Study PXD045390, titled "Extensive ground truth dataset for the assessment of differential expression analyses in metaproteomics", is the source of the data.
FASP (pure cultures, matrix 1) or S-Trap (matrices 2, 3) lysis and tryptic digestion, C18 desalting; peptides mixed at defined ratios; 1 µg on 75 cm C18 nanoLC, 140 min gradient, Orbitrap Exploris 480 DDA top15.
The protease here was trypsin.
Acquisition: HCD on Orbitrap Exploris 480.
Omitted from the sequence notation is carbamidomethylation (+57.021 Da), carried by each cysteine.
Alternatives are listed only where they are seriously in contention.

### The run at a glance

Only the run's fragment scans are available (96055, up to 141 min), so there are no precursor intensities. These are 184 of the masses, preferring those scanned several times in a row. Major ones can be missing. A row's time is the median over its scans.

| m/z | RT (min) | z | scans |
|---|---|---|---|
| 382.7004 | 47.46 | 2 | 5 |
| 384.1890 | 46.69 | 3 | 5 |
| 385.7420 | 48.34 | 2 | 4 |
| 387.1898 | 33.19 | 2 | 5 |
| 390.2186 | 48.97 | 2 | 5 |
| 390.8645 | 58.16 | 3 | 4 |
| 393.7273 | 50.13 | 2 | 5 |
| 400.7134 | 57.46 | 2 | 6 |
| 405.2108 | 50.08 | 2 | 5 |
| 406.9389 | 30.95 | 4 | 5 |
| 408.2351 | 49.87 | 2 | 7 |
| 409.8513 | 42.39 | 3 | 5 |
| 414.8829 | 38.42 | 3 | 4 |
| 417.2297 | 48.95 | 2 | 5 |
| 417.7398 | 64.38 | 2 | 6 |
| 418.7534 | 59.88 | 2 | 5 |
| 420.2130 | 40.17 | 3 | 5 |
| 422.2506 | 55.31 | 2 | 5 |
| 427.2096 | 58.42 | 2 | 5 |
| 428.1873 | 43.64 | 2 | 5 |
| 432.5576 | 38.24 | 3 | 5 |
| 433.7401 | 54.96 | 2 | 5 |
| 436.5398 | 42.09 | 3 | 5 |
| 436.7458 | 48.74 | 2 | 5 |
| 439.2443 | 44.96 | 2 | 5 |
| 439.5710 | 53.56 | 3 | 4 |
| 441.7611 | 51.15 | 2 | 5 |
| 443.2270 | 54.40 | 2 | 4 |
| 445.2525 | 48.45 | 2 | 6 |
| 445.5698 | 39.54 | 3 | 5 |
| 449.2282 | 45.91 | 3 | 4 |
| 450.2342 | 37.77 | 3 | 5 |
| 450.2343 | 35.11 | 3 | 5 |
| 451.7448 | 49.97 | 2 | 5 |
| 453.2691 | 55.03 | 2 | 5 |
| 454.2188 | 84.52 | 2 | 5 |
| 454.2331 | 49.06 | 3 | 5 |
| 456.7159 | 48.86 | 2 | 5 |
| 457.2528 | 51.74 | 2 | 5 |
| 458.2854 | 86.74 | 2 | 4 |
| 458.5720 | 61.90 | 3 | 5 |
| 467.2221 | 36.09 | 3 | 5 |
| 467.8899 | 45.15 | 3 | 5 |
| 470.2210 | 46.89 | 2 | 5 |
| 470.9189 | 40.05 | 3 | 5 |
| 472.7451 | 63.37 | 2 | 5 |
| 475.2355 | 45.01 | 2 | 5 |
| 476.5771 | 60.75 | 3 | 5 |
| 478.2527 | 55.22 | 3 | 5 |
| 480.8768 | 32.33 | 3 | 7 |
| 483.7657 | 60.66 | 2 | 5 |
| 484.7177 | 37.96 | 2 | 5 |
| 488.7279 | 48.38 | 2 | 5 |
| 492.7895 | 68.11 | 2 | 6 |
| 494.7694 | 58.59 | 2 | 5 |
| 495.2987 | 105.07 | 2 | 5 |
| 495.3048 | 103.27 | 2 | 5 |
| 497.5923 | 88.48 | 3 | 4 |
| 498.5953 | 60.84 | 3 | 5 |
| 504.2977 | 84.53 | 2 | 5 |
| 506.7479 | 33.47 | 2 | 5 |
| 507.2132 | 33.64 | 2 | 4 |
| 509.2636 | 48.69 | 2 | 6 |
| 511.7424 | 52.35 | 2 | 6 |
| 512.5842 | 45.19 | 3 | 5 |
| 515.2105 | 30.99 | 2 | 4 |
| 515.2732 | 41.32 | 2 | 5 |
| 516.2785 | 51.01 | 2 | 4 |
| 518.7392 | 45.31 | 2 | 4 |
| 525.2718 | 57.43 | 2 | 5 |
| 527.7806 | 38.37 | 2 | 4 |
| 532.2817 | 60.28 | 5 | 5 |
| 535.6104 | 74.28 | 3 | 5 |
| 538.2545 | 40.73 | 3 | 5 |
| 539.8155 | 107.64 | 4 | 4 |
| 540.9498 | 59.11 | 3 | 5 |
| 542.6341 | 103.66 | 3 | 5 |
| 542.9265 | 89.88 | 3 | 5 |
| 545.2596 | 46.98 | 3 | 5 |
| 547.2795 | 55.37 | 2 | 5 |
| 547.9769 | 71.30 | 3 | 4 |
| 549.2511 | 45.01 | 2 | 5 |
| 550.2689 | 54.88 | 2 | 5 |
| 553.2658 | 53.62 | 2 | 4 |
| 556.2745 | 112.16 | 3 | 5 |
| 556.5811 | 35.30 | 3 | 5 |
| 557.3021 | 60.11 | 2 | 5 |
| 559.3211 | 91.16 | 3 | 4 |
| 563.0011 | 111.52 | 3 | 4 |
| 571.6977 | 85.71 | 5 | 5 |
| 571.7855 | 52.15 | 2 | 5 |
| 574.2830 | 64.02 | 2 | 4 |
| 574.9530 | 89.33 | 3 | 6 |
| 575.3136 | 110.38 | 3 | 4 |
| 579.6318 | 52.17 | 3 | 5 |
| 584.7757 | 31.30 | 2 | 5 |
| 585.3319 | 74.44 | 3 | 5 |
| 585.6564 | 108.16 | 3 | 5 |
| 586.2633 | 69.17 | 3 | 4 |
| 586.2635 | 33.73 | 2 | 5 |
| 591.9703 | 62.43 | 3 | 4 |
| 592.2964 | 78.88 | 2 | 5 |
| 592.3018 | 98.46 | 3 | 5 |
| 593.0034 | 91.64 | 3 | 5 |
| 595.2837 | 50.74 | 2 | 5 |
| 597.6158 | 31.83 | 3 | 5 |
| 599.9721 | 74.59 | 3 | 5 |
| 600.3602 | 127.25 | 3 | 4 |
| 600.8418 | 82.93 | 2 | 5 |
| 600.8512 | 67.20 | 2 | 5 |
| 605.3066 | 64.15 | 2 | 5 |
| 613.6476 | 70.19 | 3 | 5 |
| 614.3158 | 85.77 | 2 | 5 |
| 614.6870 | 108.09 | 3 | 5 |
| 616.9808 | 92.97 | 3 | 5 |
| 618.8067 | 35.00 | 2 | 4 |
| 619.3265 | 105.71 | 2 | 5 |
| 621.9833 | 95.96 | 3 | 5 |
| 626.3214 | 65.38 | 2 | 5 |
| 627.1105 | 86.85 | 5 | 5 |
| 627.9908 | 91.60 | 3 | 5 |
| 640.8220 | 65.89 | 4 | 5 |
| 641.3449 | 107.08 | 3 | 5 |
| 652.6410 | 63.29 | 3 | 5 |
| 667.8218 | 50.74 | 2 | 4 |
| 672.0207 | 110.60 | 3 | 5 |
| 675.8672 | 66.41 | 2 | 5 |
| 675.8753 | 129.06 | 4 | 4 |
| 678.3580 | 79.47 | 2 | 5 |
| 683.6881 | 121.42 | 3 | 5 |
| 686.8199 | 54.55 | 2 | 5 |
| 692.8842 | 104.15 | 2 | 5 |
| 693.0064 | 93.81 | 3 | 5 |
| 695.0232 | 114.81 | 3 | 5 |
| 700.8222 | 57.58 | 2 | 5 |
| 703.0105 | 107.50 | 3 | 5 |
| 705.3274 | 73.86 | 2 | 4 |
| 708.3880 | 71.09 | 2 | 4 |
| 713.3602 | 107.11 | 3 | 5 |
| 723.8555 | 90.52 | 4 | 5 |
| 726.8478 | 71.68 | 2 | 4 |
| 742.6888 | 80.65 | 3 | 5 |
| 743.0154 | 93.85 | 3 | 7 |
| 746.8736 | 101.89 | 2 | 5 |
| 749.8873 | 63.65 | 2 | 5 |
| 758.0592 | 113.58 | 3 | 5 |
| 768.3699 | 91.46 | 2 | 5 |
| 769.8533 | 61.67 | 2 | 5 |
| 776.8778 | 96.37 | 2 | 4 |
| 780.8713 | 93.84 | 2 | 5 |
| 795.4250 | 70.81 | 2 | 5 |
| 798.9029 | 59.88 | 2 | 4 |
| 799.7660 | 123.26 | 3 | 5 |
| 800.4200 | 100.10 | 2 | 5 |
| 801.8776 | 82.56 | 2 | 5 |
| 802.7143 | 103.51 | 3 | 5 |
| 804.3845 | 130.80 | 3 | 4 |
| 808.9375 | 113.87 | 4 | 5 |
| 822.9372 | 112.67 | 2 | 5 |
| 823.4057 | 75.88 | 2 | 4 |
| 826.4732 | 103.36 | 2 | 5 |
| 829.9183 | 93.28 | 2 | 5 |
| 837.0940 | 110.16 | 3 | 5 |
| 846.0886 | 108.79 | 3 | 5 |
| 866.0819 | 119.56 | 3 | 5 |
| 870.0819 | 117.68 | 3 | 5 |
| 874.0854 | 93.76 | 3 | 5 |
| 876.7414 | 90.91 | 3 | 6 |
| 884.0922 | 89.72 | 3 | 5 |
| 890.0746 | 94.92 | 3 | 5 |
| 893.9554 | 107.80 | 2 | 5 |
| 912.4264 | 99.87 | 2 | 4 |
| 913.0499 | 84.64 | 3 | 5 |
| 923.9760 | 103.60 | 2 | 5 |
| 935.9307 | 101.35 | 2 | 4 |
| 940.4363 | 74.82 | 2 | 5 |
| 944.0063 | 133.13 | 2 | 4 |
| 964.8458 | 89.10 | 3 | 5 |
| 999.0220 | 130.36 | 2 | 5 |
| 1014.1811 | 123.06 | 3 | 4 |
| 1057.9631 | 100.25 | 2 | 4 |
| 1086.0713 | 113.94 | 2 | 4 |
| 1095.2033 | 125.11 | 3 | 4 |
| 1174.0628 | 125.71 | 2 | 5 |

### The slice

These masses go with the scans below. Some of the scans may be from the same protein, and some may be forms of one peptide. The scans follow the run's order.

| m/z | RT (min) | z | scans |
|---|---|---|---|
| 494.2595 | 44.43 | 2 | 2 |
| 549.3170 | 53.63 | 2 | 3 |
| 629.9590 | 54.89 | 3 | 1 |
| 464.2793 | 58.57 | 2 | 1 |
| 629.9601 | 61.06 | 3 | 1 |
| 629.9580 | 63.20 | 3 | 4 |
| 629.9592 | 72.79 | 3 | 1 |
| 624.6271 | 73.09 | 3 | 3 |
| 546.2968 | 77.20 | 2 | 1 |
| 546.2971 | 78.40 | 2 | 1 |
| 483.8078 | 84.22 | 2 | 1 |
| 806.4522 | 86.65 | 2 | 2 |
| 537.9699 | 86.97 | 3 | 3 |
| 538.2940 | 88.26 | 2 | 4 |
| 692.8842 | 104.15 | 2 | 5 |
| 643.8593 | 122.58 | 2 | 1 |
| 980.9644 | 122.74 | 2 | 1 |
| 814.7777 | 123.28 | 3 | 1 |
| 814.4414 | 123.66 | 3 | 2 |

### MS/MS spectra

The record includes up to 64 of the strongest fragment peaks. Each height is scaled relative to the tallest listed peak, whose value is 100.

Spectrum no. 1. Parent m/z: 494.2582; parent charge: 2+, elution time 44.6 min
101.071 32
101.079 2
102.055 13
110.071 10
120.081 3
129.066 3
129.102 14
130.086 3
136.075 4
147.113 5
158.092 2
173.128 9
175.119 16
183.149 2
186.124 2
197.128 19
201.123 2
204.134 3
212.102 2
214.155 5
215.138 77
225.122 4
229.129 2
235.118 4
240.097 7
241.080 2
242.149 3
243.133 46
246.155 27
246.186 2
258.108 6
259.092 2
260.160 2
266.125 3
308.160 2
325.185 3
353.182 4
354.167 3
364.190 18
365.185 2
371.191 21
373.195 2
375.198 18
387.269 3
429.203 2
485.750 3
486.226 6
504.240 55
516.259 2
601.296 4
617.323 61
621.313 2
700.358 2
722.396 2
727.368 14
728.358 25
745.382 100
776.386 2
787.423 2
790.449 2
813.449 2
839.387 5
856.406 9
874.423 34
Peak annotations: 175.119 y1 +R, 246.155 y2 +A, 375.198 y3 +E, 504.240 y4 +E, 617.323 y5 +I, 745.382 y6 +Q, 373.195 y6++, 874.423 y7 +E, 243.133 b2 +LE, 371.191 b3 +Q, 158.092 y1-NH3, 229.129 y2-NH3, 486.226 y4-H2O, 727.368 y6-H2O, 728.358 y6-NH3, 364.190 y6-H2O++, 856.406 y7-H2O, 429.203 y7-NH3++, 225.122 b2-H2O, 353.182 b3-H2O, 354.167 b3-NH3, 215.138 a2, 214.155 QI-CO internal, 240.097 EQ-H2O internal, 241.080 EE-H2O internal, 242.149 QI internal, 258.108 EQ internal, 259.092 EE internal, 101.071 imm Q, 102.055 imm E
Leading candidate: LEQIEEAR [firm, 99%]
Source protein: Thioredoxin (RL4571, Q1MAI4, Rhizobium johnstonii)

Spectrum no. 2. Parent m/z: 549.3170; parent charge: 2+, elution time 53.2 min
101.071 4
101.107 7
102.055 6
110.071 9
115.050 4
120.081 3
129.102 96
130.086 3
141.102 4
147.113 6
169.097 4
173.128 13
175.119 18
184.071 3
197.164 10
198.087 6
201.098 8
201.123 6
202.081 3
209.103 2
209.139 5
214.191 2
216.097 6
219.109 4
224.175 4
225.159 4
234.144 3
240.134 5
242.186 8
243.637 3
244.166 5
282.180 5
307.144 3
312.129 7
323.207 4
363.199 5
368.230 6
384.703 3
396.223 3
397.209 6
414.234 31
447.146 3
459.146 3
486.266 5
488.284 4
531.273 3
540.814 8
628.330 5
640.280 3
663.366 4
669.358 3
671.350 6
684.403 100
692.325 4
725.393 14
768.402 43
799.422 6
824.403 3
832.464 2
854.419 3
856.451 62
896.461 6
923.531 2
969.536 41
Peak annotations: 175.119 y1 +R, 488.284 y4 +ALE, 684.403 y6 +PV, 856.451 y8 +GD, 969.536 y9 +L, 242.186 b2 +KL, 414.234 b4 +GD, 224.175 b2-H2O, 225.159 b2-NH3, 282.180 b3-NH3, 396.223 b4-H2O, 397.209 b4-NH3, 101.107 a1, 214.191 a2, 102.055 imm E
Leading candidate: KLGDPVALER [firm, 99%]
Source protein: Thioredoxin (RL4571, Q1MAI4, Rhizobium johnstonii)

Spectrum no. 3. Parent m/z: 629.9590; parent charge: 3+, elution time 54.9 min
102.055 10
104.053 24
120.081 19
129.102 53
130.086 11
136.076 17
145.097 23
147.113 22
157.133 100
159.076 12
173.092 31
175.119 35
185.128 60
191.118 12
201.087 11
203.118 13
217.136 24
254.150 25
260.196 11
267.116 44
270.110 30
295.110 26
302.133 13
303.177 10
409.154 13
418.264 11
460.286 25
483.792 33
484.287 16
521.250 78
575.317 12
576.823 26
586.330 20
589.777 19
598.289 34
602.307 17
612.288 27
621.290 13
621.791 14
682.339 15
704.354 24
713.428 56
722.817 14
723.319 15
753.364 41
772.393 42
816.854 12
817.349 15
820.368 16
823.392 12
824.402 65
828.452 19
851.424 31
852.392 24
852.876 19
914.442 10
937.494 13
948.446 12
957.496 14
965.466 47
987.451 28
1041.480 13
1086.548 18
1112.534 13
Peak annotations: 175.119 y1 +R, 303.177 y2 +Q, 682.339 y5 +NQH, 937.494 y8 +IAA, 722.817 y12++, 816.854 y14++ +GM, 185.128 b2 +AL, 157.133 a2, 102.055 imm E, 104.053 imm M, 723.319 y12++ isotope, 817.349 y14++ isotope
Leading candidate: ALAGMAECM(+15.99)IAANQHQR [fair, 65%]; alternatively AIAGMAECM(+15.99)IAANQHQR [speculative, 30%]; alternatively ALAGM(+15.99)AECMIAANQHQR [speculative, 5%]
Source protein: Thioredoxin (RL4571, Q1MAI4, Rhizobium johnstonii)
Likely co-fragmented peptide: M(+15.99)FNFEDANKK [z=2] - 147.113 y1, 295.110 b2, 409.154 b3, 460.286 y4, 575.317 y5, 704.354 y6, 851.424 y7, 965.466 y8, 1112.534 y9

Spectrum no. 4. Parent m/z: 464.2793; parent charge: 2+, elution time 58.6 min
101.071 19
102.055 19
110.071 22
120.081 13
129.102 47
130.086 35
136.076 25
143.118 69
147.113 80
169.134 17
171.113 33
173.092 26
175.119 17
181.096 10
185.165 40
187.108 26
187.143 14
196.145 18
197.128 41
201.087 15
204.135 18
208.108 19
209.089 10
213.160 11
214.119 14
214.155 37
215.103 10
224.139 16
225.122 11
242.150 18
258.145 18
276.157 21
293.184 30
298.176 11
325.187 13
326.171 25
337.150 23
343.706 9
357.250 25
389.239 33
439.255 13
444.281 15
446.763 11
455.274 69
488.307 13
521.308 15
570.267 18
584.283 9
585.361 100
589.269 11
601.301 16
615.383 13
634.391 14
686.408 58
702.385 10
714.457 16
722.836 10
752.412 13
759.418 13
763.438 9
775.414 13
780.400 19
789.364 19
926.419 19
Peak annotations: 147.113 y1 +K, 276.157 y2 +E, 389.239 y3 +L, 488.307 y4 +V, 585.361 y5 +P, 293.184 y5++, 686.408 y6 +T, 343.706 y6++, 242.150 b2 +QL, 129.102 y1-H2O, 130.086 y1-NH3, 258.145 y2-H2O, 224.139 b2-H2O, 225.122 b2-NH3, 325.187 b3-H2O, 326.171 b3-NH3, 521.308 b5-H2O, 634.391 b6-H2O, 763.438 b7-H2O, 101.071 a1, 214.155 a2, 455.274 p-H2O++, 169.134 PV-CO internal, 185.165 VL-CO internal, 197.128 PV internal, 213.160 VL internal, 298.176 TPV internal, 439.255 PVLE internal, 102.055 imm E
Leading candidate: QLTPVLEK [firm, 99%]
Source protein: Thioredoxin (RL4571, Q1MAI4, Rhizobium johnstonii)

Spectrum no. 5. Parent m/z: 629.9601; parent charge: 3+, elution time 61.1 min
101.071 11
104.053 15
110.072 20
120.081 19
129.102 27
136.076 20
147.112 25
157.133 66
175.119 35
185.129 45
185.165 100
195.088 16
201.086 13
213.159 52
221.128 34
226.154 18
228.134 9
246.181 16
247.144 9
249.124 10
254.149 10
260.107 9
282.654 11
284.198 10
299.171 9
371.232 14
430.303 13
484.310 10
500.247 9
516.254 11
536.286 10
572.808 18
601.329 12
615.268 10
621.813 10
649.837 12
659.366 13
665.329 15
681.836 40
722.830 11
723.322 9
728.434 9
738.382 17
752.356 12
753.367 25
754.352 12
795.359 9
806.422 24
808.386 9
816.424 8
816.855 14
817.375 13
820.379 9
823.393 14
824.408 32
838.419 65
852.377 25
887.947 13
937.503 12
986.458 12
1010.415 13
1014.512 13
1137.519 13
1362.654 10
Peak annotations: 175.119 y1 +R, 753.367 y6, 824.408 y7 +A, 937.503 y8 +I, 722.830 y12++, 816.855 y14++ +GM, 852.377 y15++ +A, 185.129 b2 +AL, 820.379 y15-CH4SO++, 157.133 a2, 260.107 AGM internal, 101.071 imm Q, 104.053 imm M, 110.072 imm H
Leading candidate: ALAGMAECM(+15.99)IAANQHQR [tentative, 60%]; alternatively AIAGMAECM(+15.99)IAANQHQR [speculative, 25%]; alternatively anything else [speculative, 15%]
Source protein: Thioredoxin (RL4571, Q1MAI4, Rhizobium johnstonii)

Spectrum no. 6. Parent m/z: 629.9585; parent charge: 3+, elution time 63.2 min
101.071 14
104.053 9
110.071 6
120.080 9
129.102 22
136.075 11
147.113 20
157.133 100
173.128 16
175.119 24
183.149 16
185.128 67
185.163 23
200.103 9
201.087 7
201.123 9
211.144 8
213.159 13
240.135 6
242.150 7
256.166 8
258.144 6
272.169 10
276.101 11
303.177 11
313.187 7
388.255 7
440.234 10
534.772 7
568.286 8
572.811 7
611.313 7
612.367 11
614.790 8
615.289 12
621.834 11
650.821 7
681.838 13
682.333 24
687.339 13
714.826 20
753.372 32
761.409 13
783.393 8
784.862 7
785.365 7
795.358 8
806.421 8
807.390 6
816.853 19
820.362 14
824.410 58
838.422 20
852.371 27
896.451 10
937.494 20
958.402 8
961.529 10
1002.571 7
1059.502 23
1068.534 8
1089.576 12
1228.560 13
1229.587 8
Peak annotations: 175.119 y1 +R, 303.177 y2 +Q, 440.234 y3 +H, 682.333 y5 +NQ, 753.372 y6 +A, 824.410 y7 +A, 937.494 y8 +I, 1068.534 y9 +M, 534.772 y9++, 1228.560 y10 +C, 614.790 y10++, 714.826 y12++ +AE, 816.853 y14++ +GM(+15.99), 852.371 y15++ +A, 185.128 b2 +AL, 256.166 b3 +A, 313.187 b4 +G, 807.390 y7-NH3, 157.133 a2, 201.087 AE internal, 242.150 LAG internal, 276.101 AGM(+15.99) internal, 101.071 imm Q, 104.053 imm M, 110.071 imm H, 615.289 y10++ isotope
Leading candidate: ALAGM(+15.99)AECMIAANQHQR [fair, 65%]; alternatively AIAGM(+15.99)AECMIAANQHQR [speculative, 30%]
Source protein: Thioredoxin (RL4571, Q1MAI4, Rhizobium johnstonii)

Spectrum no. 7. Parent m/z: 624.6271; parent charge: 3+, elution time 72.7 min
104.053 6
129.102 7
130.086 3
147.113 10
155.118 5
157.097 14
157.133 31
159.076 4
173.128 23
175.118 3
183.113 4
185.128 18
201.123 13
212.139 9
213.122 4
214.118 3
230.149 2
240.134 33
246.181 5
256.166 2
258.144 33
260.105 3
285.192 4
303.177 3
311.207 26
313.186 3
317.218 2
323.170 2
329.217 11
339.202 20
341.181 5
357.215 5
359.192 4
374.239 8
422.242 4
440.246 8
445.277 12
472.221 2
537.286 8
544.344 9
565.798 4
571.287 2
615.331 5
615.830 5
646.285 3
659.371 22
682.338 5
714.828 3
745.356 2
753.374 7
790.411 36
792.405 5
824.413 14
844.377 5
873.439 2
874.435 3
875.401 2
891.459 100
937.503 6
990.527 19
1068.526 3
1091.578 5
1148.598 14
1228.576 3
Peak annotations: 175.118 y1 +R, 303.177 y2 +Q, 682.338 y5 +NQH, 753.374 y6 +A, 824.413 y7 +A, 937.503 y8 +I, 1228.576 y10 +CM, 714.828 y12++ +AE, 844.377 y15++ +AGM, 185.128 b2 +AL, 256.166 b3 +A, 313.186 b4 +G, 157.133 a2, 285.192 a4, 104.053 imm M
Leading candidate: ALAGMAECMIAANQHQR [fair, 65%]; alternatively AIAGMAECMIAANQHQR [speculative, 30%]
Source protein: Thioredoxin (RL4571, Q1MAI4, Rhizobium johnstonii)
Likely co-fragmented peptide: VGTVTMDVAGAVK [z=2] - 147.113 y1, 157.097 b2, 246.181 y2, 258.144 b3, 317.218 y3, 357.215 b4, 374.239 y4, 445.277 y5, 544.344 y6, 659.371 y7, 790.411 y8, 874.435 b9, 891.459 y9, 990.527 y10, 1091.578 y11, 1148.598 y12

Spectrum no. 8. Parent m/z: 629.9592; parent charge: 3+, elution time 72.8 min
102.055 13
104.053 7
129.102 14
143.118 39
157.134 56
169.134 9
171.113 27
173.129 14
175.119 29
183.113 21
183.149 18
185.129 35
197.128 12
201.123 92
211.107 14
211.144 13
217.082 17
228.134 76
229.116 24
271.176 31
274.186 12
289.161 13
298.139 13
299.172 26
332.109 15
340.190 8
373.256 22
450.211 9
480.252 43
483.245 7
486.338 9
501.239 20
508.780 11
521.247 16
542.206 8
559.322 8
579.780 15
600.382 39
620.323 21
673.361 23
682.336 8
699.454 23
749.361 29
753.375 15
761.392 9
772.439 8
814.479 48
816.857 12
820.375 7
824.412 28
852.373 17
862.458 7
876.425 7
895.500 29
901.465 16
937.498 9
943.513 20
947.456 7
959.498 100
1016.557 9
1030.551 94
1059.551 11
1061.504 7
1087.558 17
Peak annotations: 175.119 y1 +R, 682.336 y5, 753.375 y6 +A, 824.412 y7 +A, 937.498 y8 +I, 816.857 y14++, 852.373 y15++ +A, 185.129 b2 +AL, 820.375 y15-CH4SO++, 157.134 a2, 102.055 imm E, 104.053 imm M
Leading candidate: ALAGMAECM(+15.99)IAANQHQR [tentative, 45%]; alternatively ALAGM(+15.99)AECMIAANQHQR [speculative, 30%]; alternatively AIAGM(+15.99)AECMIAANQHQR [speculative, 15%]
Source protein: Thioredoxin (RL4571, Q1MAI4, Rhizobium johnstonii)
Likely co-fragmented peptide: VPNADFIPDNR [z=2] - 197.128 b2, 289.161 y2, 501.239 y4, 761.392 y6, 876.425 y7, 947.456 y8, 1061.504 y9

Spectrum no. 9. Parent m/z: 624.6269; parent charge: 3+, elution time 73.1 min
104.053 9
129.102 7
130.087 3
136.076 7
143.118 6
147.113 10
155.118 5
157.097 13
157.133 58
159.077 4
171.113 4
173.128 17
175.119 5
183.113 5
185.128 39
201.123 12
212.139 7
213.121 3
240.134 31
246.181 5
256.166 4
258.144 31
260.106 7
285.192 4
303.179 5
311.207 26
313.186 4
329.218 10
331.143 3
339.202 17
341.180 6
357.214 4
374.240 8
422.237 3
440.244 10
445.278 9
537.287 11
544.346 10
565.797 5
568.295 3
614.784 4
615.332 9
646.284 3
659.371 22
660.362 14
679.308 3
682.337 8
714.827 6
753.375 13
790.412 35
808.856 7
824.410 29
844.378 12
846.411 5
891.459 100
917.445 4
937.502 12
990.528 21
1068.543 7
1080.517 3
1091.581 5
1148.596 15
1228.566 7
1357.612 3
Peak annotations: 175.119 y1 +R, 303.179 y2 +Q, 568.295 y4 +QH, 682.337 y5 +N, 753.375 y6 +A, 824.410 y7 +A, 937.502 y8 +I, 1068.543 y9 +M, 1228.566 y10 +C, 614.784 y10++, 1357.612 y11 +E, 679.308 y11++, 714.827 y12++ +A, 808.856 y14++ +GM, 844.378 y15++ +A, 185.128 b2 +AL, 256.166 b3 +A, 313.186 b4 +G, 157.133 a2, 285.192 a4, 260.106 AGM internal, 331.143 AGMA internal, 104.053 imm M
Leading candidate: ALAGMAECMIAANQHQR [fair, 65%]; alternatively AIAGMAECMIAANQHQR [speculative, 30%]
Source protein: Thioredoxin (RL4571, Q1MAI4, Rhizobium johnstonii)
Likely co-fragmented peptide: VGTVTMDVAGAVK [z=2] - 147.113 y1, 157.097 b2, 246.181 y2, 258.144 b3, 357.214 b4, 374.240 y4, 445.278 y5, 544.346 y6, 659.371 y7, 790.412 y8, 891.459 y9, 990.528 y10, 1091.581 y11, 1148.596 y12

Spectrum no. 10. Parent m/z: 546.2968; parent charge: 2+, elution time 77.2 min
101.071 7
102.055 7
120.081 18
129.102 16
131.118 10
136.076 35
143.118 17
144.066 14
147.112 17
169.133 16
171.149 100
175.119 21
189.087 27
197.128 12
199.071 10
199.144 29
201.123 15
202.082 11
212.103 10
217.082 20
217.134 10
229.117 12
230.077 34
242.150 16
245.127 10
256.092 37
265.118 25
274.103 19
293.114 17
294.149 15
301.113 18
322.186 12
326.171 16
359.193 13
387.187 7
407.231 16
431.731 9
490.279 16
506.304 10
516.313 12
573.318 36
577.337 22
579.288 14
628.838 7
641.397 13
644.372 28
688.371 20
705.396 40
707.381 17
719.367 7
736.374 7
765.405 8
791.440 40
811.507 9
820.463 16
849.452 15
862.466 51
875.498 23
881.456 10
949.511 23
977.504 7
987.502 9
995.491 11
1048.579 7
Peak annotations: 147.112 y1 +K, 294.149 y2 +M(+15.99), 407.231 y3 +L, 506.304 y4 +V, 577.337 y5 +A, 705.396 y6 +Q, 875.498 y8 +GI, 217.082 b2 +DT, 274.103 b3 +G, 387.187 b4 +I, 129.102 y1-H2O, 641.397 y6-CH4SO, 688.371 y6-NH3, 811.507 y8-CH4SO, 199.071 b2-H2O, 256.092 b3-H2O, 189.087 a2, 359.193 a4, 101.071 imm Q
Leading candidate: DTGIQAVLM(+15.99)K [good, 90%]
Source protein: Thioredoxin (RL4571, Q1MAI4, Rhizobium johnstonii)
Likely co-fragmented peptide: VVYEPVELKQEFR [z=3] - 175.119 y1, 199.144 b2, 322.186 y2, 579.288 y4, 707.381 y5, 820.463 y6, 949.511 y7, 1048.579 y8

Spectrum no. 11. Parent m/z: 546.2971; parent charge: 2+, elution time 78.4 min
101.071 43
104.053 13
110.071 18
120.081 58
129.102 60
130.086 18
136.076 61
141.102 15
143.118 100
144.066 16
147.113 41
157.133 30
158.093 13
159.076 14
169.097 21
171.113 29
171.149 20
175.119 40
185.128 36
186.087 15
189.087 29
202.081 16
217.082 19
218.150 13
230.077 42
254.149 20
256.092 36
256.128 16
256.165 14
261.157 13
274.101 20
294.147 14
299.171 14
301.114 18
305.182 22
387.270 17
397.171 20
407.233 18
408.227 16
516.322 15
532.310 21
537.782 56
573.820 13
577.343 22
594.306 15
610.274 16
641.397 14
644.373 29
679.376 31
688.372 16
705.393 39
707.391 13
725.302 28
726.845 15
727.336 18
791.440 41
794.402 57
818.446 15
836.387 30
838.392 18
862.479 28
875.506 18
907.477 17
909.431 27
The same precursor as scan 10. The peaks in common include scan 10's b2, b3, y1, y2, y3, y5, y6 and y8.
Peak annotations: 147.113 y1 +K, 294.147 y2 +M(+15.99), 407.233 y3 +L, 577.343 y5 +AV, 705.393 y6 +Q, 875.506 y8 +GI, 217.082 b2 +DT, 274.101 b3 +G, 129.102 y1-H2O, 130.086 y1-NH3, 641.397 y6-CH4SO, 688.372 y6-NH3, 256.092 b3-H2O, 189.087 a2, 537.782 p-NH3++, 101.071 imm Q, 104.053 imm M
Leading candidate: DTGIQAVLM(+15.99)K [good, 90%]
Source protein: Thioredoxin (RL4571, Q1MAI4, Rhizobium johnstonii)
Likely co-fragmented peptide: QGIDFNLSAK [z=2] - 186.087 b2, 218.150 y2, 299.171 b3, 305.182 y3, 532.310 y5, 679.376 y6, 794.402 y7

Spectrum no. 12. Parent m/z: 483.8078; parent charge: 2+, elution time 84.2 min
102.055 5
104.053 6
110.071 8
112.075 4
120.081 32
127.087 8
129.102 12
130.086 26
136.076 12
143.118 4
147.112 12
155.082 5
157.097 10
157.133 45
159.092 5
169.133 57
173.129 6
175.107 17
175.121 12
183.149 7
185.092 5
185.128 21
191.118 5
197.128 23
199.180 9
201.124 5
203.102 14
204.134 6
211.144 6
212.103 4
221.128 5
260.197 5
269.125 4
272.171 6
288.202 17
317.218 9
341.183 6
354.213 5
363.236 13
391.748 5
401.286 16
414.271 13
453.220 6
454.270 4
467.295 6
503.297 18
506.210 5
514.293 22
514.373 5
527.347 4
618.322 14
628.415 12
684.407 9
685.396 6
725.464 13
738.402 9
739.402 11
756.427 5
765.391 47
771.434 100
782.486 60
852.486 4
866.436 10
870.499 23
Peak annotations: 175.121 y1 +R, 288.202 y2 +I, 401.286 y3 +L, 514.373 y4 +I, 628.415 y5 +N, 725.464 y6 +P, 363.236 y6++, 782.486 y7 +G, 391.748 y7++, 185.128 b2 +AL, 157.133 a2, 269.125 GPN internal
Leading candidate: ALGPNILIR [firm, 99%]
Source protein: TetR family transcriptional regulator (RL1054, Q1MKF4, Rhizobium johnstonii)
Likely co-fragmented peptide: TTFDWGIK [z=2] - 147.112 y1, 203.102 b2, 260.197 y2, 317.218 y3, 503.297 y4, 618.322 y5, 765.391 y6, 866.436 y7

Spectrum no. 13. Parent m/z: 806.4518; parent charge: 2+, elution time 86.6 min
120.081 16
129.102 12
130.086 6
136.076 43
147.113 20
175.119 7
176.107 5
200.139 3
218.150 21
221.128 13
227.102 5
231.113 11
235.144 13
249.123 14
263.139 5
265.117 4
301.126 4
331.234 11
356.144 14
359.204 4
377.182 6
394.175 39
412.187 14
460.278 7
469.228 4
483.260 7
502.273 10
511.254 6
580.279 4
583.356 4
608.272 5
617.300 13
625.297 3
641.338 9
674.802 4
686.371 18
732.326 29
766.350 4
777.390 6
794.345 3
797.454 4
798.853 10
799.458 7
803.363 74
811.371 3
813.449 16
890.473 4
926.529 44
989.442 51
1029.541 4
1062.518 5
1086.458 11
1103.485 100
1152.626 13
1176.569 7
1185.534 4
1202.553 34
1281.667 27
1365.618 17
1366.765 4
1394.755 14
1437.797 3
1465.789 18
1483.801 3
Peak annotations: 147.113 y1 +K, 218.150 y2 +A, 331.234 y3 +L, 460.278 y4 +E, 686.371 y6 +PE, 799.458 y7 +L, 1029.541 y9 +TE, 583.356 b5, 813.449 b7 +TE, 926.529 b8 +L, 1152.626 b10 +PE, 1281.667 b11 +E, 641.338 b11++, 1394.755 b12 +L, 1465.789 b13 +A, 129.102 y1-H2O, 130.086 y1-NH3, 200.139 y2-H2O, 1366.765 a12, 1437.797 a13, 356.144 PEE internal, 469.228 ELPE internal
Leading candidate: AREILTELPEELAK [firm, 99%]
Source protein: Thioredoxin (RL4571, Q1MAI4, Rhizobium johnstonii)
Likely co-fragmented peptide: FTYVNWADDNNVR [z=2] - 175.119 y1, 249.123 b2, 412.187 b3, 502.273 y4, 511.254 b4, 617.300 y5, 625.297 b5, 732.326 y6, 803.363 y7, 811.371 b6, 989.442 y8, 1103.485 y9, 1202.553 y10, 1365.618 y11

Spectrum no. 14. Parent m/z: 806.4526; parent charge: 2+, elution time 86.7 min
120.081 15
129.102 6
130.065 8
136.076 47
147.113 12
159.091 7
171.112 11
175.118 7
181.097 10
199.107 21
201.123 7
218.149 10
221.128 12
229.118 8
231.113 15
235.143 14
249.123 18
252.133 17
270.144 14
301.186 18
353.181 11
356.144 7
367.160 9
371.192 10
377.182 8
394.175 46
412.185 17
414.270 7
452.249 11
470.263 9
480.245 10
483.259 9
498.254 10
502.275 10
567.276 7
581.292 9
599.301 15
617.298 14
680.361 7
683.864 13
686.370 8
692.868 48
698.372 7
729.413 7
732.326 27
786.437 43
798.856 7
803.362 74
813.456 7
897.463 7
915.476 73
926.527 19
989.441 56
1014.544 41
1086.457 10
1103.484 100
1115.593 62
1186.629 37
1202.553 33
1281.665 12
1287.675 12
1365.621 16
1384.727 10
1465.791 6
Same precursor as scan 13 and at about the same time. Shared peaks include scan 13's b8, b11, b13, y1, y2 and y6.
Peak annotations: 147.113 y1 +K, 218.149 y2 +A, 686.370 y6, 926.527 b8, 1281.665 b11 +PEE, 1465.791 b13 +LA, 129.102 y1-H2O, 201.123 y2-NH3
Leading candidate: AREILTELPEELAK [good, 90%]
Source protein: Thioredoxin (RL4571, Q1MAI4, Rhizobium johnstonii)
Likely co-fragmented peptide: IDPTATVEGTDVIGPK [z=2] - 229.118 b2, 301.186 y3, 414.270 y4, 498.254 b5, 599.301 b6, 698.372 b7, 729.413 y7, 786.437 y8, 915.476 y9, 1014.544 y10, 1115.593 y11, 1186.629 y12, 1287.675 y13, 1384.727 y14

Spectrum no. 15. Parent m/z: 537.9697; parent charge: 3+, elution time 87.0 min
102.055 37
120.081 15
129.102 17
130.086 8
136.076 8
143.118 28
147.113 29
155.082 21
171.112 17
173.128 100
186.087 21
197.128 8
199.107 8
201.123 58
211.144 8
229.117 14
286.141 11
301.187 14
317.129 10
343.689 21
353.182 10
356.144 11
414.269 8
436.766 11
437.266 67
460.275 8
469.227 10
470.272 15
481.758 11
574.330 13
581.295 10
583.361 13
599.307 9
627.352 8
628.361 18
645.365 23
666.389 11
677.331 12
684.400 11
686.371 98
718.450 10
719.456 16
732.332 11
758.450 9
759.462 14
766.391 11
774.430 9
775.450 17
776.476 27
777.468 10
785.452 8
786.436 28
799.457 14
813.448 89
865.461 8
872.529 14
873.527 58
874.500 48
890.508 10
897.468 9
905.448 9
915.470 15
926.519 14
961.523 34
The same neutral mass as scan 13, in a different charge state and at about the same time. Shared peaks include that scan's b5, b7, b8, y1, y4, y6 and y7.
Peak annotations: 147.113 y1 +K, 460.275 y4 +ELA, 686.371 y6 +PE, 343.689 y6++, 799.457 y7 +L, 628.361 y11++, 470.272 b4, 583.361 b5 +L, 684.400 b6 +T, 813.448 b7 +E, 926.519 b8 +L, 129.102 y1-H2O, 130.086 y1-NH3, 201.123 y2-NH3, 666.389 b6-H2O, 785.452 a7, 356.144 PEE internal, 469.227 ELPE internal, 102.055 imm E
Leading candidate: AREILTELPEELAK [firm, 99%]
Source protein: Thioredoxin (RL4571, Q1MAI4, Rhizobium johnstonii)
Likely co-fragmented peptide: IDPTATVEGTDVIGPK [z=3] - 229.117 b2, 301.187 y3, 414.269 y4, 599.307 b6, 786.436 y8

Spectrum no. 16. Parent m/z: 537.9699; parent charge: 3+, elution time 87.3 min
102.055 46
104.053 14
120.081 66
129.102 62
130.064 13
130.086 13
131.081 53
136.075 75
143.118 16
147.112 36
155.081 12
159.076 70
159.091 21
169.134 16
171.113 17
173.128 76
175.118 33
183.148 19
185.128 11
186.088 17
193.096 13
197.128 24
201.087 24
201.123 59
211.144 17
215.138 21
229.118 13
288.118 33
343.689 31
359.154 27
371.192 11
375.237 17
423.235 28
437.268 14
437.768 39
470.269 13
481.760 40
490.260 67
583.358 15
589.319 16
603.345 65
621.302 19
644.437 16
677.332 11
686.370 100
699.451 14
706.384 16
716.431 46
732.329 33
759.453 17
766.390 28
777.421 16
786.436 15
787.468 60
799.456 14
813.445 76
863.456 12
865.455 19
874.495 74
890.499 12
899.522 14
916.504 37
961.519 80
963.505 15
Same precursor as scan 15 and at about the same time. Shared peaks include that scan's b4, b5, b7, y1, y6, y6++ and y7.
Peak annotations: 147.112 y1 +K, 589.319 y5, 686.370 y6 +P, 343.689 y6++, 799.456 y7 +L, 470.269 b4, 583.358 b5 +L, 813.445 b7 +TE, 129.102 y1-H2O, 130.086 y1-NH3, 201.123 y2-NH3, 102.055 imm E
Leading candidate: AREILTELPEELAK [good, 90%]
Source protein: Thioredoxin (RL4571, Q1MAI4, Rhizobium johnstonii)
Likely co-fragmented peptide: SAEALLDSLR [z=2] - 159.076 b2, 175.118 y1, 288.118 b3, 359.154 b4, 375.237 y3, 490.260 y4, 603.345 y5, 716.431 y6, 787.468 y7, 916.504 y8

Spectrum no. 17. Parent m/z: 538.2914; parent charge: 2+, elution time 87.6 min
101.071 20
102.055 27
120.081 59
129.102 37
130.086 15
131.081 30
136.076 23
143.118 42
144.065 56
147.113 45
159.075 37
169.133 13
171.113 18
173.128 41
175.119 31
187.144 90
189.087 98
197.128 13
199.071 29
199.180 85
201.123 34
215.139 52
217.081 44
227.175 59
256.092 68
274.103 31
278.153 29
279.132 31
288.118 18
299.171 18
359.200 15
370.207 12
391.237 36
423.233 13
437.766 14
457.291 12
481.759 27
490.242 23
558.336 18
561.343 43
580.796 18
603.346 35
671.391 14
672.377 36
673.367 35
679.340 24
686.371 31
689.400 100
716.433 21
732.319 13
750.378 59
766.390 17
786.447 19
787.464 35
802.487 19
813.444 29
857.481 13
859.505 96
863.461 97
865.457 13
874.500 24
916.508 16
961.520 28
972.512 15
Compared with scan 10, the neutral mass is about 16.01 Da lighter. Shared peaks include scan 10's b2, b3 and y1. Moved by the same mass: scan 10's y6 to 689.400, y8 to 859.505.
Peak annotations: 147.113 y1 +K, 278.153 y2 +M, 391.237 y3 +L, 561.343 y5 +AV, 689.400 y6 +Q, 802.487 y7 +I, 859.505 y8 +G, 217.081 b2 +DT, 274.103 b3 +G, 129.102 y1-H2O, 130.086 y1-NH3, 672.377 y6-NH3, 199.071 b2-H2O, 256.092 b3-H2O, 189.087 a2, 299.171 GIQ internal, 370.207 GIQA internal, 101.071 imm Q
Leading candidate: DTGIQAVLMK [firm, 99%]
Source protein: Thioredoxin (RL4571, Q1MAI4, Rhizobium johnstonii)
Likely co-fragmented peptide: SAEALLDSLR [z=2] - 159.075 b2, 175.119 y1, 288.118 b3, 603.346 y5, 716.433 y6, 787.464 y7, 916.508 y8

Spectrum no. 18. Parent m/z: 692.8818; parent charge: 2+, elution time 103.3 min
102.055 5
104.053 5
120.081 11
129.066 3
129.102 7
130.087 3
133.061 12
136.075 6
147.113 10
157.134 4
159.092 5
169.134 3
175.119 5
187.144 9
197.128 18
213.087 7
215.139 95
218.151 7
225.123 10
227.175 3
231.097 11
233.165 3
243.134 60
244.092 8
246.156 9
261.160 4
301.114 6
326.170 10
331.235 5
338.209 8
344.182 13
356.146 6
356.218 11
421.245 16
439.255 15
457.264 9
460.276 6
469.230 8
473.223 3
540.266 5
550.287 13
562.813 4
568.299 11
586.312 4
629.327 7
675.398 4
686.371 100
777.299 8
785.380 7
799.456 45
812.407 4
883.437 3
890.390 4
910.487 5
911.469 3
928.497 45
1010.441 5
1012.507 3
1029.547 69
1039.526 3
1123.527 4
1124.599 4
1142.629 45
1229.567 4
Compared with scan 15, the neutral mass is about 227.14 Da lighter. Recurring here: scan 15's y1, y4, y6 and y7. Moved by the same mass: that scan's b4 to 243.134 (b2 here), b5 to 356.218 (b3 here), b6 to 457.264 (b4 here), b7 to 586.312 (b5 here).
Peak annotations: 147.113 y1 +K, 218.151 y2 +A, 331.235 y3 +L, 460.276 y4 +E, 686.371 y6 +PE, 799.456 y7 +L, 928.497 y8 +E, 1029.547 y9 +T, 1142.629 y10 +L, 243.134 b2 +EI, 356.218 b3 +L, 457.264 b4 +T, 586.312 b5 +E, 129.102 y1-H2O, 130.087 y1-NH3, 910.487 y8-H2O, 911.469 y8-NH3, 562.813 y10-H2O++, 225.123 b2-H2O, 338.209 b3-H2O, 439.255 b4-H2O, 568.299 b5-H2O, 102.055 a1, 215.139 a2, 213.087 TE-H2O internal, 227.175 IL internal, 231.097 TE internal, 326.170 LTE-H2O internal, 344.182 LTE internal, 356.146 PEE internal, 469.230 ELPE internal, 540.266 PEELA internal
Leading candidate: EILTELPEELAK [firm, 99%]
Source protein: Thioredoxin (RL4571, Q1MAI4, Rhizobium johnstonii)
Likely co-fragmented peptide: DQGFMMGFGIDPKDPNKIGDEDDAR [z=4] - 175.119 y1, 244.092 b2, 246.156 y2, 301.114 b3, 777.299 y7, 890.390 y8, 1229.567 y11

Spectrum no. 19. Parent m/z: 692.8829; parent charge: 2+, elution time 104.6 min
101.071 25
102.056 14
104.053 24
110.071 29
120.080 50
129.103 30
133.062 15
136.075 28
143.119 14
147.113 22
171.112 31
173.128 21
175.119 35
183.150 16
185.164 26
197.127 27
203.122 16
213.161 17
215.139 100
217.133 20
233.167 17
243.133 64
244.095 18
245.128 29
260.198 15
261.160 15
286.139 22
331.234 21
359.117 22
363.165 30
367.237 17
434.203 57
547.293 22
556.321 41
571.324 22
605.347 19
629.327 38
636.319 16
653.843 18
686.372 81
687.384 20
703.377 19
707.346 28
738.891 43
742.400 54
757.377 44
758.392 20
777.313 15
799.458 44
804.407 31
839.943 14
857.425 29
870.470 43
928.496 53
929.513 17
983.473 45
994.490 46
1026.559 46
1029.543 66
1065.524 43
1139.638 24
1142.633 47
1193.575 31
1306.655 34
The same precursor as scan 18. Shared peaks include scan 18's b2, y1, y3, y6, y7, y8, y9 and y10.
Peak annotations: 147.113 y1 +K, 331.234 y3 +LA, 686.372 y6 +PEE, 799.458 y7 +L, 928.496 y8 +E, 1029.543 y9 +T, 1142.633 y10 +L, 243.133 b2 +EI, 129.103 y1-H2O, 102.056 a1, 215.139 a2
Leading candidate: EILTELPEELAK [firm, 98%]
Source protein: Thioredoxin (RL4571, Q1MAI4, Rhizobium johnstonii)
Likely co-fragmented peptide: IGDDAMAVLQAHDWPGNIR [z=3] - 171.112 b2, 175.119 y1, 286.139 b3, 556.321 y5, 742.400 y6, 857.425 y7, 994.490 y8, 1065.524 y9, 1193.575 y10

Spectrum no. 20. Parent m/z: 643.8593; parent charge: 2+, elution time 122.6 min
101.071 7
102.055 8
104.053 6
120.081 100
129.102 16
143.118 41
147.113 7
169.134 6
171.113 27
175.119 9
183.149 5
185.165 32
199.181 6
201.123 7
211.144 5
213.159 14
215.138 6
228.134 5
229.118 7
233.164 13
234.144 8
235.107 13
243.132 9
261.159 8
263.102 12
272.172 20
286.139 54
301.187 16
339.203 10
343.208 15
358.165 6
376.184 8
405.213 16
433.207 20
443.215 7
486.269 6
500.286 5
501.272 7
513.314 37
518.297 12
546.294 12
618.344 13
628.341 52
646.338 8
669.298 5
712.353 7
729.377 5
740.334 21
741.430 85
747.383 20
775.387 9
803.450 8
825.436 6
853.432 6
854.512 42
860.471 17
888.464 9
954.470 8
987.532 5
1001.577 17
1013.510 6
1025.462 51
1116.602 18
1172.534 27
Peak annotations: 175.119 y1 +R, 272.172 y2 +P, 343.208 y3 +A, 513.314 y5 +GL, 628.341 y6 +D, 741.430 y7 +L, 854.512 y8 +L, 1001.577 y9 +F, 1116.602 y10 +D, 171.113 b2 +GL, 286.139 b3 +D, 433.207 b4 +F, 546.294 b5 +L, 143.118 a2, 405.213 a4, 518.297 a5, 201.123 LD-CO internal, 229.118 LD internal, 233.164 FL-CO internal, 235.107 DF-CO internal, 261.159 FL internal, 263.102 DF internal, 339.203 GLAP internal, 376.184 LDF internal, 120.081 imm F
Leading candidate: GLDFLLDGLAPR [firm, 99%]
Source protein: TetR family transcriptional regulator (RL1054, Q1MKF4, Rhizobium johnstonii)

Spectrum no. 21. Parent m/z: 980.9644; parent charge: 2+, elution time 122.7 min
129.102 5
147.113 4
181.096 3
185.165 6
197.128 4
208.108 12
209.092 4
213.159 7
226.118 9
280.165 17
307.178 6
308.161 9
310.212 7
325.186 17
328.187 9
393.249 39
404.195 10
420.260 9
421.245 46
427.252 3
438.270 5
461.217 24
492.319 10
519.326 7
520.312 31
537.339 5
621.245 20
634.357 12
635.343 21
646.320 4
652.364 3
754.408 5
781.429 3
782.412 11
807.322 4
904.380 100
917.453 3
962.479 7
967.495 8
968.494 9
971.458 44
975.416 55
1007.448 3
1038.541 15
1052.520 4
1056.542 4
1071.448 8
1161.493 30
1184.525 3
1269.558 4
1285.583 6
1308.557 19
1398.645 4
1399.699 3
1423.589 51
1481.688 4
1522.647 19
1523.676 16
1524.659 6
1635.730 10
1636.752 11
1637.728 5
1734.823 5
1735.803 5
Peak annotations: 147.113 y1 +K, 404.195 y3 +PC, 461.217 y4 +G, 621.245 y5 +C, 807.322 y6 +W, 904.380 y7 +P, 975.416 y8 +A, 1161.493 y9 +W, 1308.557 y10 +F, 1423.589 y11 +D, 1522.647 y12 +V, 1635.730 y13 +L, 1734.823 y14 +V, 226.118 b2 +QP, 325.186 b3 +V, 438.270 b4 +L, 537.339 b5 +V, 652.364 b6 +D, 1056.542 b9 +FWA, 129.102 y1-H2O, 208.108 b2-H2O, 209.092 b2-NH3, 307.178 b3-H2O, 308.161 b3-NH3, 420.260 b4-H2O, 421.245 b4-NH3, 519.326 b5-H2O, 520.312 b5-NH3, 634.357 b6-H2O, 635.343 b6-NH3, 781.429 b7-H2O, 782.412 b7-NH3, 967.495 b8-H2O, 968.494 b8-NH3, 1038.541 b9-H2O, 1481.688 b12-H2O, 1636.752 b14-NH3, 971.458 p-H2O++, 185.165 VL-CO internal, 197.128 PV internal, 213.159 VL internal, 310.212 PVL internal, 328.187 LVD internal, 427.252 VLVD internal
Leading candidate: QPVLVDFWAPWCGPCK as its M+1 isotope [firm, 99%]
Source protein: Thioredoxin (RL4571, Q1MAI4, Rhizobium johnstonii)

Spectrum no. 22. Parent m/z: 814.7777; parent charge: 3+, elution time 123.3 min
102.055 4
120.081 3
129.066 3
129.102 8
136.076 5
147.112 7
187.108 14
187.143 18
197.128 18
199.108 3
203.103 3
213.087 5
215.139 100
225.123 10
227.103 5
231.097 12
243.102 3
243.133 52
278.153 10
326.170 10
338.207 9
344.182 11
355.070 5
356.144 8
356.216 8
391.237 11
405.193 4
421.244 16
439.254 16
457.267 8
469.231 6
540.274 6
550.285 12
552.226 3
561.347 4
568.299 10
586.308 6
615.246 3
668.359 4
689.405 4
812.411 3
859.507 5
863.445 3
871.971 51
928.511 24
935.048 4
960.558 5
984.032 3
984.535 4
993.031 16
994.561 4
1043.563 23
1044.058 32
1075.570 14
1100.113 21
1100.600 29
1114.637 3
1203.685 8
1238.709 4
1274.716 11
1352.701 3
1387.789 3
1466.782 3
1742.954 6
Peak annotations: 147.112 y1 +K, 278.153 y2 +M, 391.237 y3 +L, 561.347 y5 +AV, 689.405 y6 +Q, 859.507 y8 +GI, 960.558 y9 +T, 1075.570 y10 +D, 1203.685 y11 +K, 1274.716 y12 +A, 1387.789 y13 +L, 1742.954 y16 +PEE, 871.971 y16++, 928.511 y17++ +L, 993.031 y18++ +E, 1043.563 y19++ +T, 1100.113 y20++ +L, 243.133 b2 +EI, 356.216 b3 +L, 457.267 b4 +T, 586.308 b5 +E, 129.102 y1-H2O, 863.445 y16-NH3++, 984.032 y18-H2O++, 984.535 y18-NH3++, 225.123 b2-H2O, 338.207 b3-H2O, 439.254 b4-H2O, 568.299 b5-H2O, 102.055 a1, 215.139 a2, 199.108 PE-CO internal, 203.103 TE-CO internal, 213.087 TE-H2O internal, 227.103 PE internal, 231.097 TE internal, 326.170 LTE-H2O internal, 344.182 LTE internal, 356.144 PEE internal, 469.231 ELPE internal, 668.359 PEELAK internal, 1044.058 y19++ isotope
Leading candidate: EILTELPEELAKDTGIQAVLMK as its M+1 isotope [firm, 99%]
Source protein: Thioredoxin (RL4571, Q1MAI4, Rhizobium johnstonii)

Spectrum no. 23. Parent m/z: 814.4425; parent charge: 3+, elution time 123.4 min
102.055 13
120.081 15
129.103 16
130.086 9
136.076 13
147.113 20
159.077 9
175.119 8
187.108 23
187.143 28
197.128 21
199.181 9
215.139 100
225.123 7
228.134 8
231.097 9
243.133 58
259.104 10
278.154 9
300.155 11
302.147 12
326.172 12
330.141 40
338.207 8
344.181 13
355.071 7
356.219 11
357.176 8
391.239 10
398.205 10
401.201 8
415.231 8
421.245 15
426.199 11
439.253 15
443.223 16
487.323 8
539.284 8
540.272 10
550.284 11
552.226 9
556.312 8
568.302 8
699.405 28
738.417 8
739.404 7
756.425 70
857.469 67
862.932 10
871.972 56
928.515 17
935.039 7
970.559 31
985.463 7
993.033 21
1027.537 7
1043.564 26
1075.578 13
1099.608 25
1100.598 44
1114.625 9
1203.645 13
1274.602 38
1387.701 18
Relative to scan 18, this peptide measures about 1056.56 Da heavier. Shared peaks include that scan's b2, b3 and y1.
Peak annotations: 147.113 y1 +K, 278.154 y2 +M, 391.239 y3 +L, 1075.578 y10, 871.972 y16++, 928.515 y17++ +L, 993.033 y18++ +E, 1043.564 y19++ +T, 243.133 b2 +EI, 356.219 b3 +L, 129.103 y1-H2O, 130.086 y1-NH3, 225.123 b2-H2O, 338.207 b3-H2O, 439.253 b4-H2O, 568.302 b5-H2O, 102.055 a1, 215.139 a2, 326.172 LTE-H2O internal, 344.181 LTE internal
Leading candidate: EILTELPEELAKDTGIQAVLMK [good, 90%]
Source protein: Thioredoxin (RL4571, Q1MAI4, Rhizobium johnstonii)

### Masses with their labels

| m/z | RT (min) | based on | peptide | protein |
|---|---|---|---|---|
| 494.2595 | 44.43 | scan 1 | LEQIEEAR | Thioredoxin (Q1MAI4) |
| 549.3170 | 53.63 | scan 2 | KLGDPVALER | Thioredoxin (Q1MAI4) |
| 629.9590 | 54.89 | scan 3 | ALAGMAECM(+15.99)IAANQHQR (site uncertain) | Thioredoxin (Q1MAI4) |
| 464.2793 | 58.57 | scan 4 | QLTPVLEK | Thioredoxin (Q1MAI4) |
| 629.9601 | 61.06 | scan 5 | ALAGMAECM(+15.99)IAANQHQR (I or L uncertain) | Thioredoxin (Q1MAI4) |
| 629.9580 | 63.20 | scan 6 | ALAGM(+15.99)AECMIAANQHQR (I or L uncertain) | Thioredoxin (Q1MAI4) |
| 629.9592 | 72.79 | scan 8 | ALAGMAECM(+15.99)IAANQHQR (site uncertain) | Thioredoxin (Q1MAI4) |
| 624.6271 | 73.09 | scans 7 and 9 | ALAGMAECMIAANQHQR (I or L uncertain) | Thioredoxin (Q1MAI4) |
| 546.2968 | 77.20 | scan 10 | DTGIQAVLM(+15.99)K | Thioredoxin (Q1MAI4) |
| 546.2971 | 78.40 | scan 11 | DTGIQAVLM(+15.99)K | Thioredoxin (Q1MAI4) |
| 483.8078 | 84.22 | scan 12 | ALGPNILIR | TetR family transcriptional regulator (Q1MKF4) |
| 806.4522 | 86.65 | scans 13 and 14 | AREILTELPEELAK | Thioredoxin (Q1MAI4) |
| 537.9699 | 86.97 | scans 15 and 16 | AREILTELPEELAK | Thioredoxin (Q1MAI4) |
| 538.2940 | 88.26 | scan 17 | DTGIQAVLMK | Thioredoxin (Q1MAI4) |
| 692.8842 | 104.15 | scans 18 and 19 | EILTELPEELAK | Thioredoxin (Q1MAI4) |
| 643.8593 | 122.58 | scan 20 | GLDFLLDGLAPR | TetR family transcriptional regulator (Q1MKF4) |
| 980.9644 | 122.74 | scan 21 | QPVLVDFWAPWCGPCK as its M+1 isotope | Thioredoxin (Q1MAI4) |
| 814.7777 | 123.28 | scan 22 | EILTELPEELAKDTGIQAVLMK as its M+1 isotope | Thioredoxin (Q1MAI4) |
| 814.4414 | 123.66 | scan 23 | EILTELPEELAKDTGIQAVLMK | Thioredoxin (Q1MAI4) |

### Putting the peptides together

- Scans 1, 2, 3, 4, 5, 6, 7, 8, 9, 10, 11, 13, 14, 15, 16, 17, 18, 19, 21, 22 and 23: 9 peptides of Thioredoxin (RL4571, Q1MAI4, Rhizobium johnstonii). These scans cover residues 55-78 and 188-246 of its 324 residues.
- Scans 12 and 20: 2 peptides of TetR family transcriptional regulator (RL1054, Q1MKF4, Rhizobium johnstonii). These scans cover residues 131-139 and 220-231 of its 232 residues.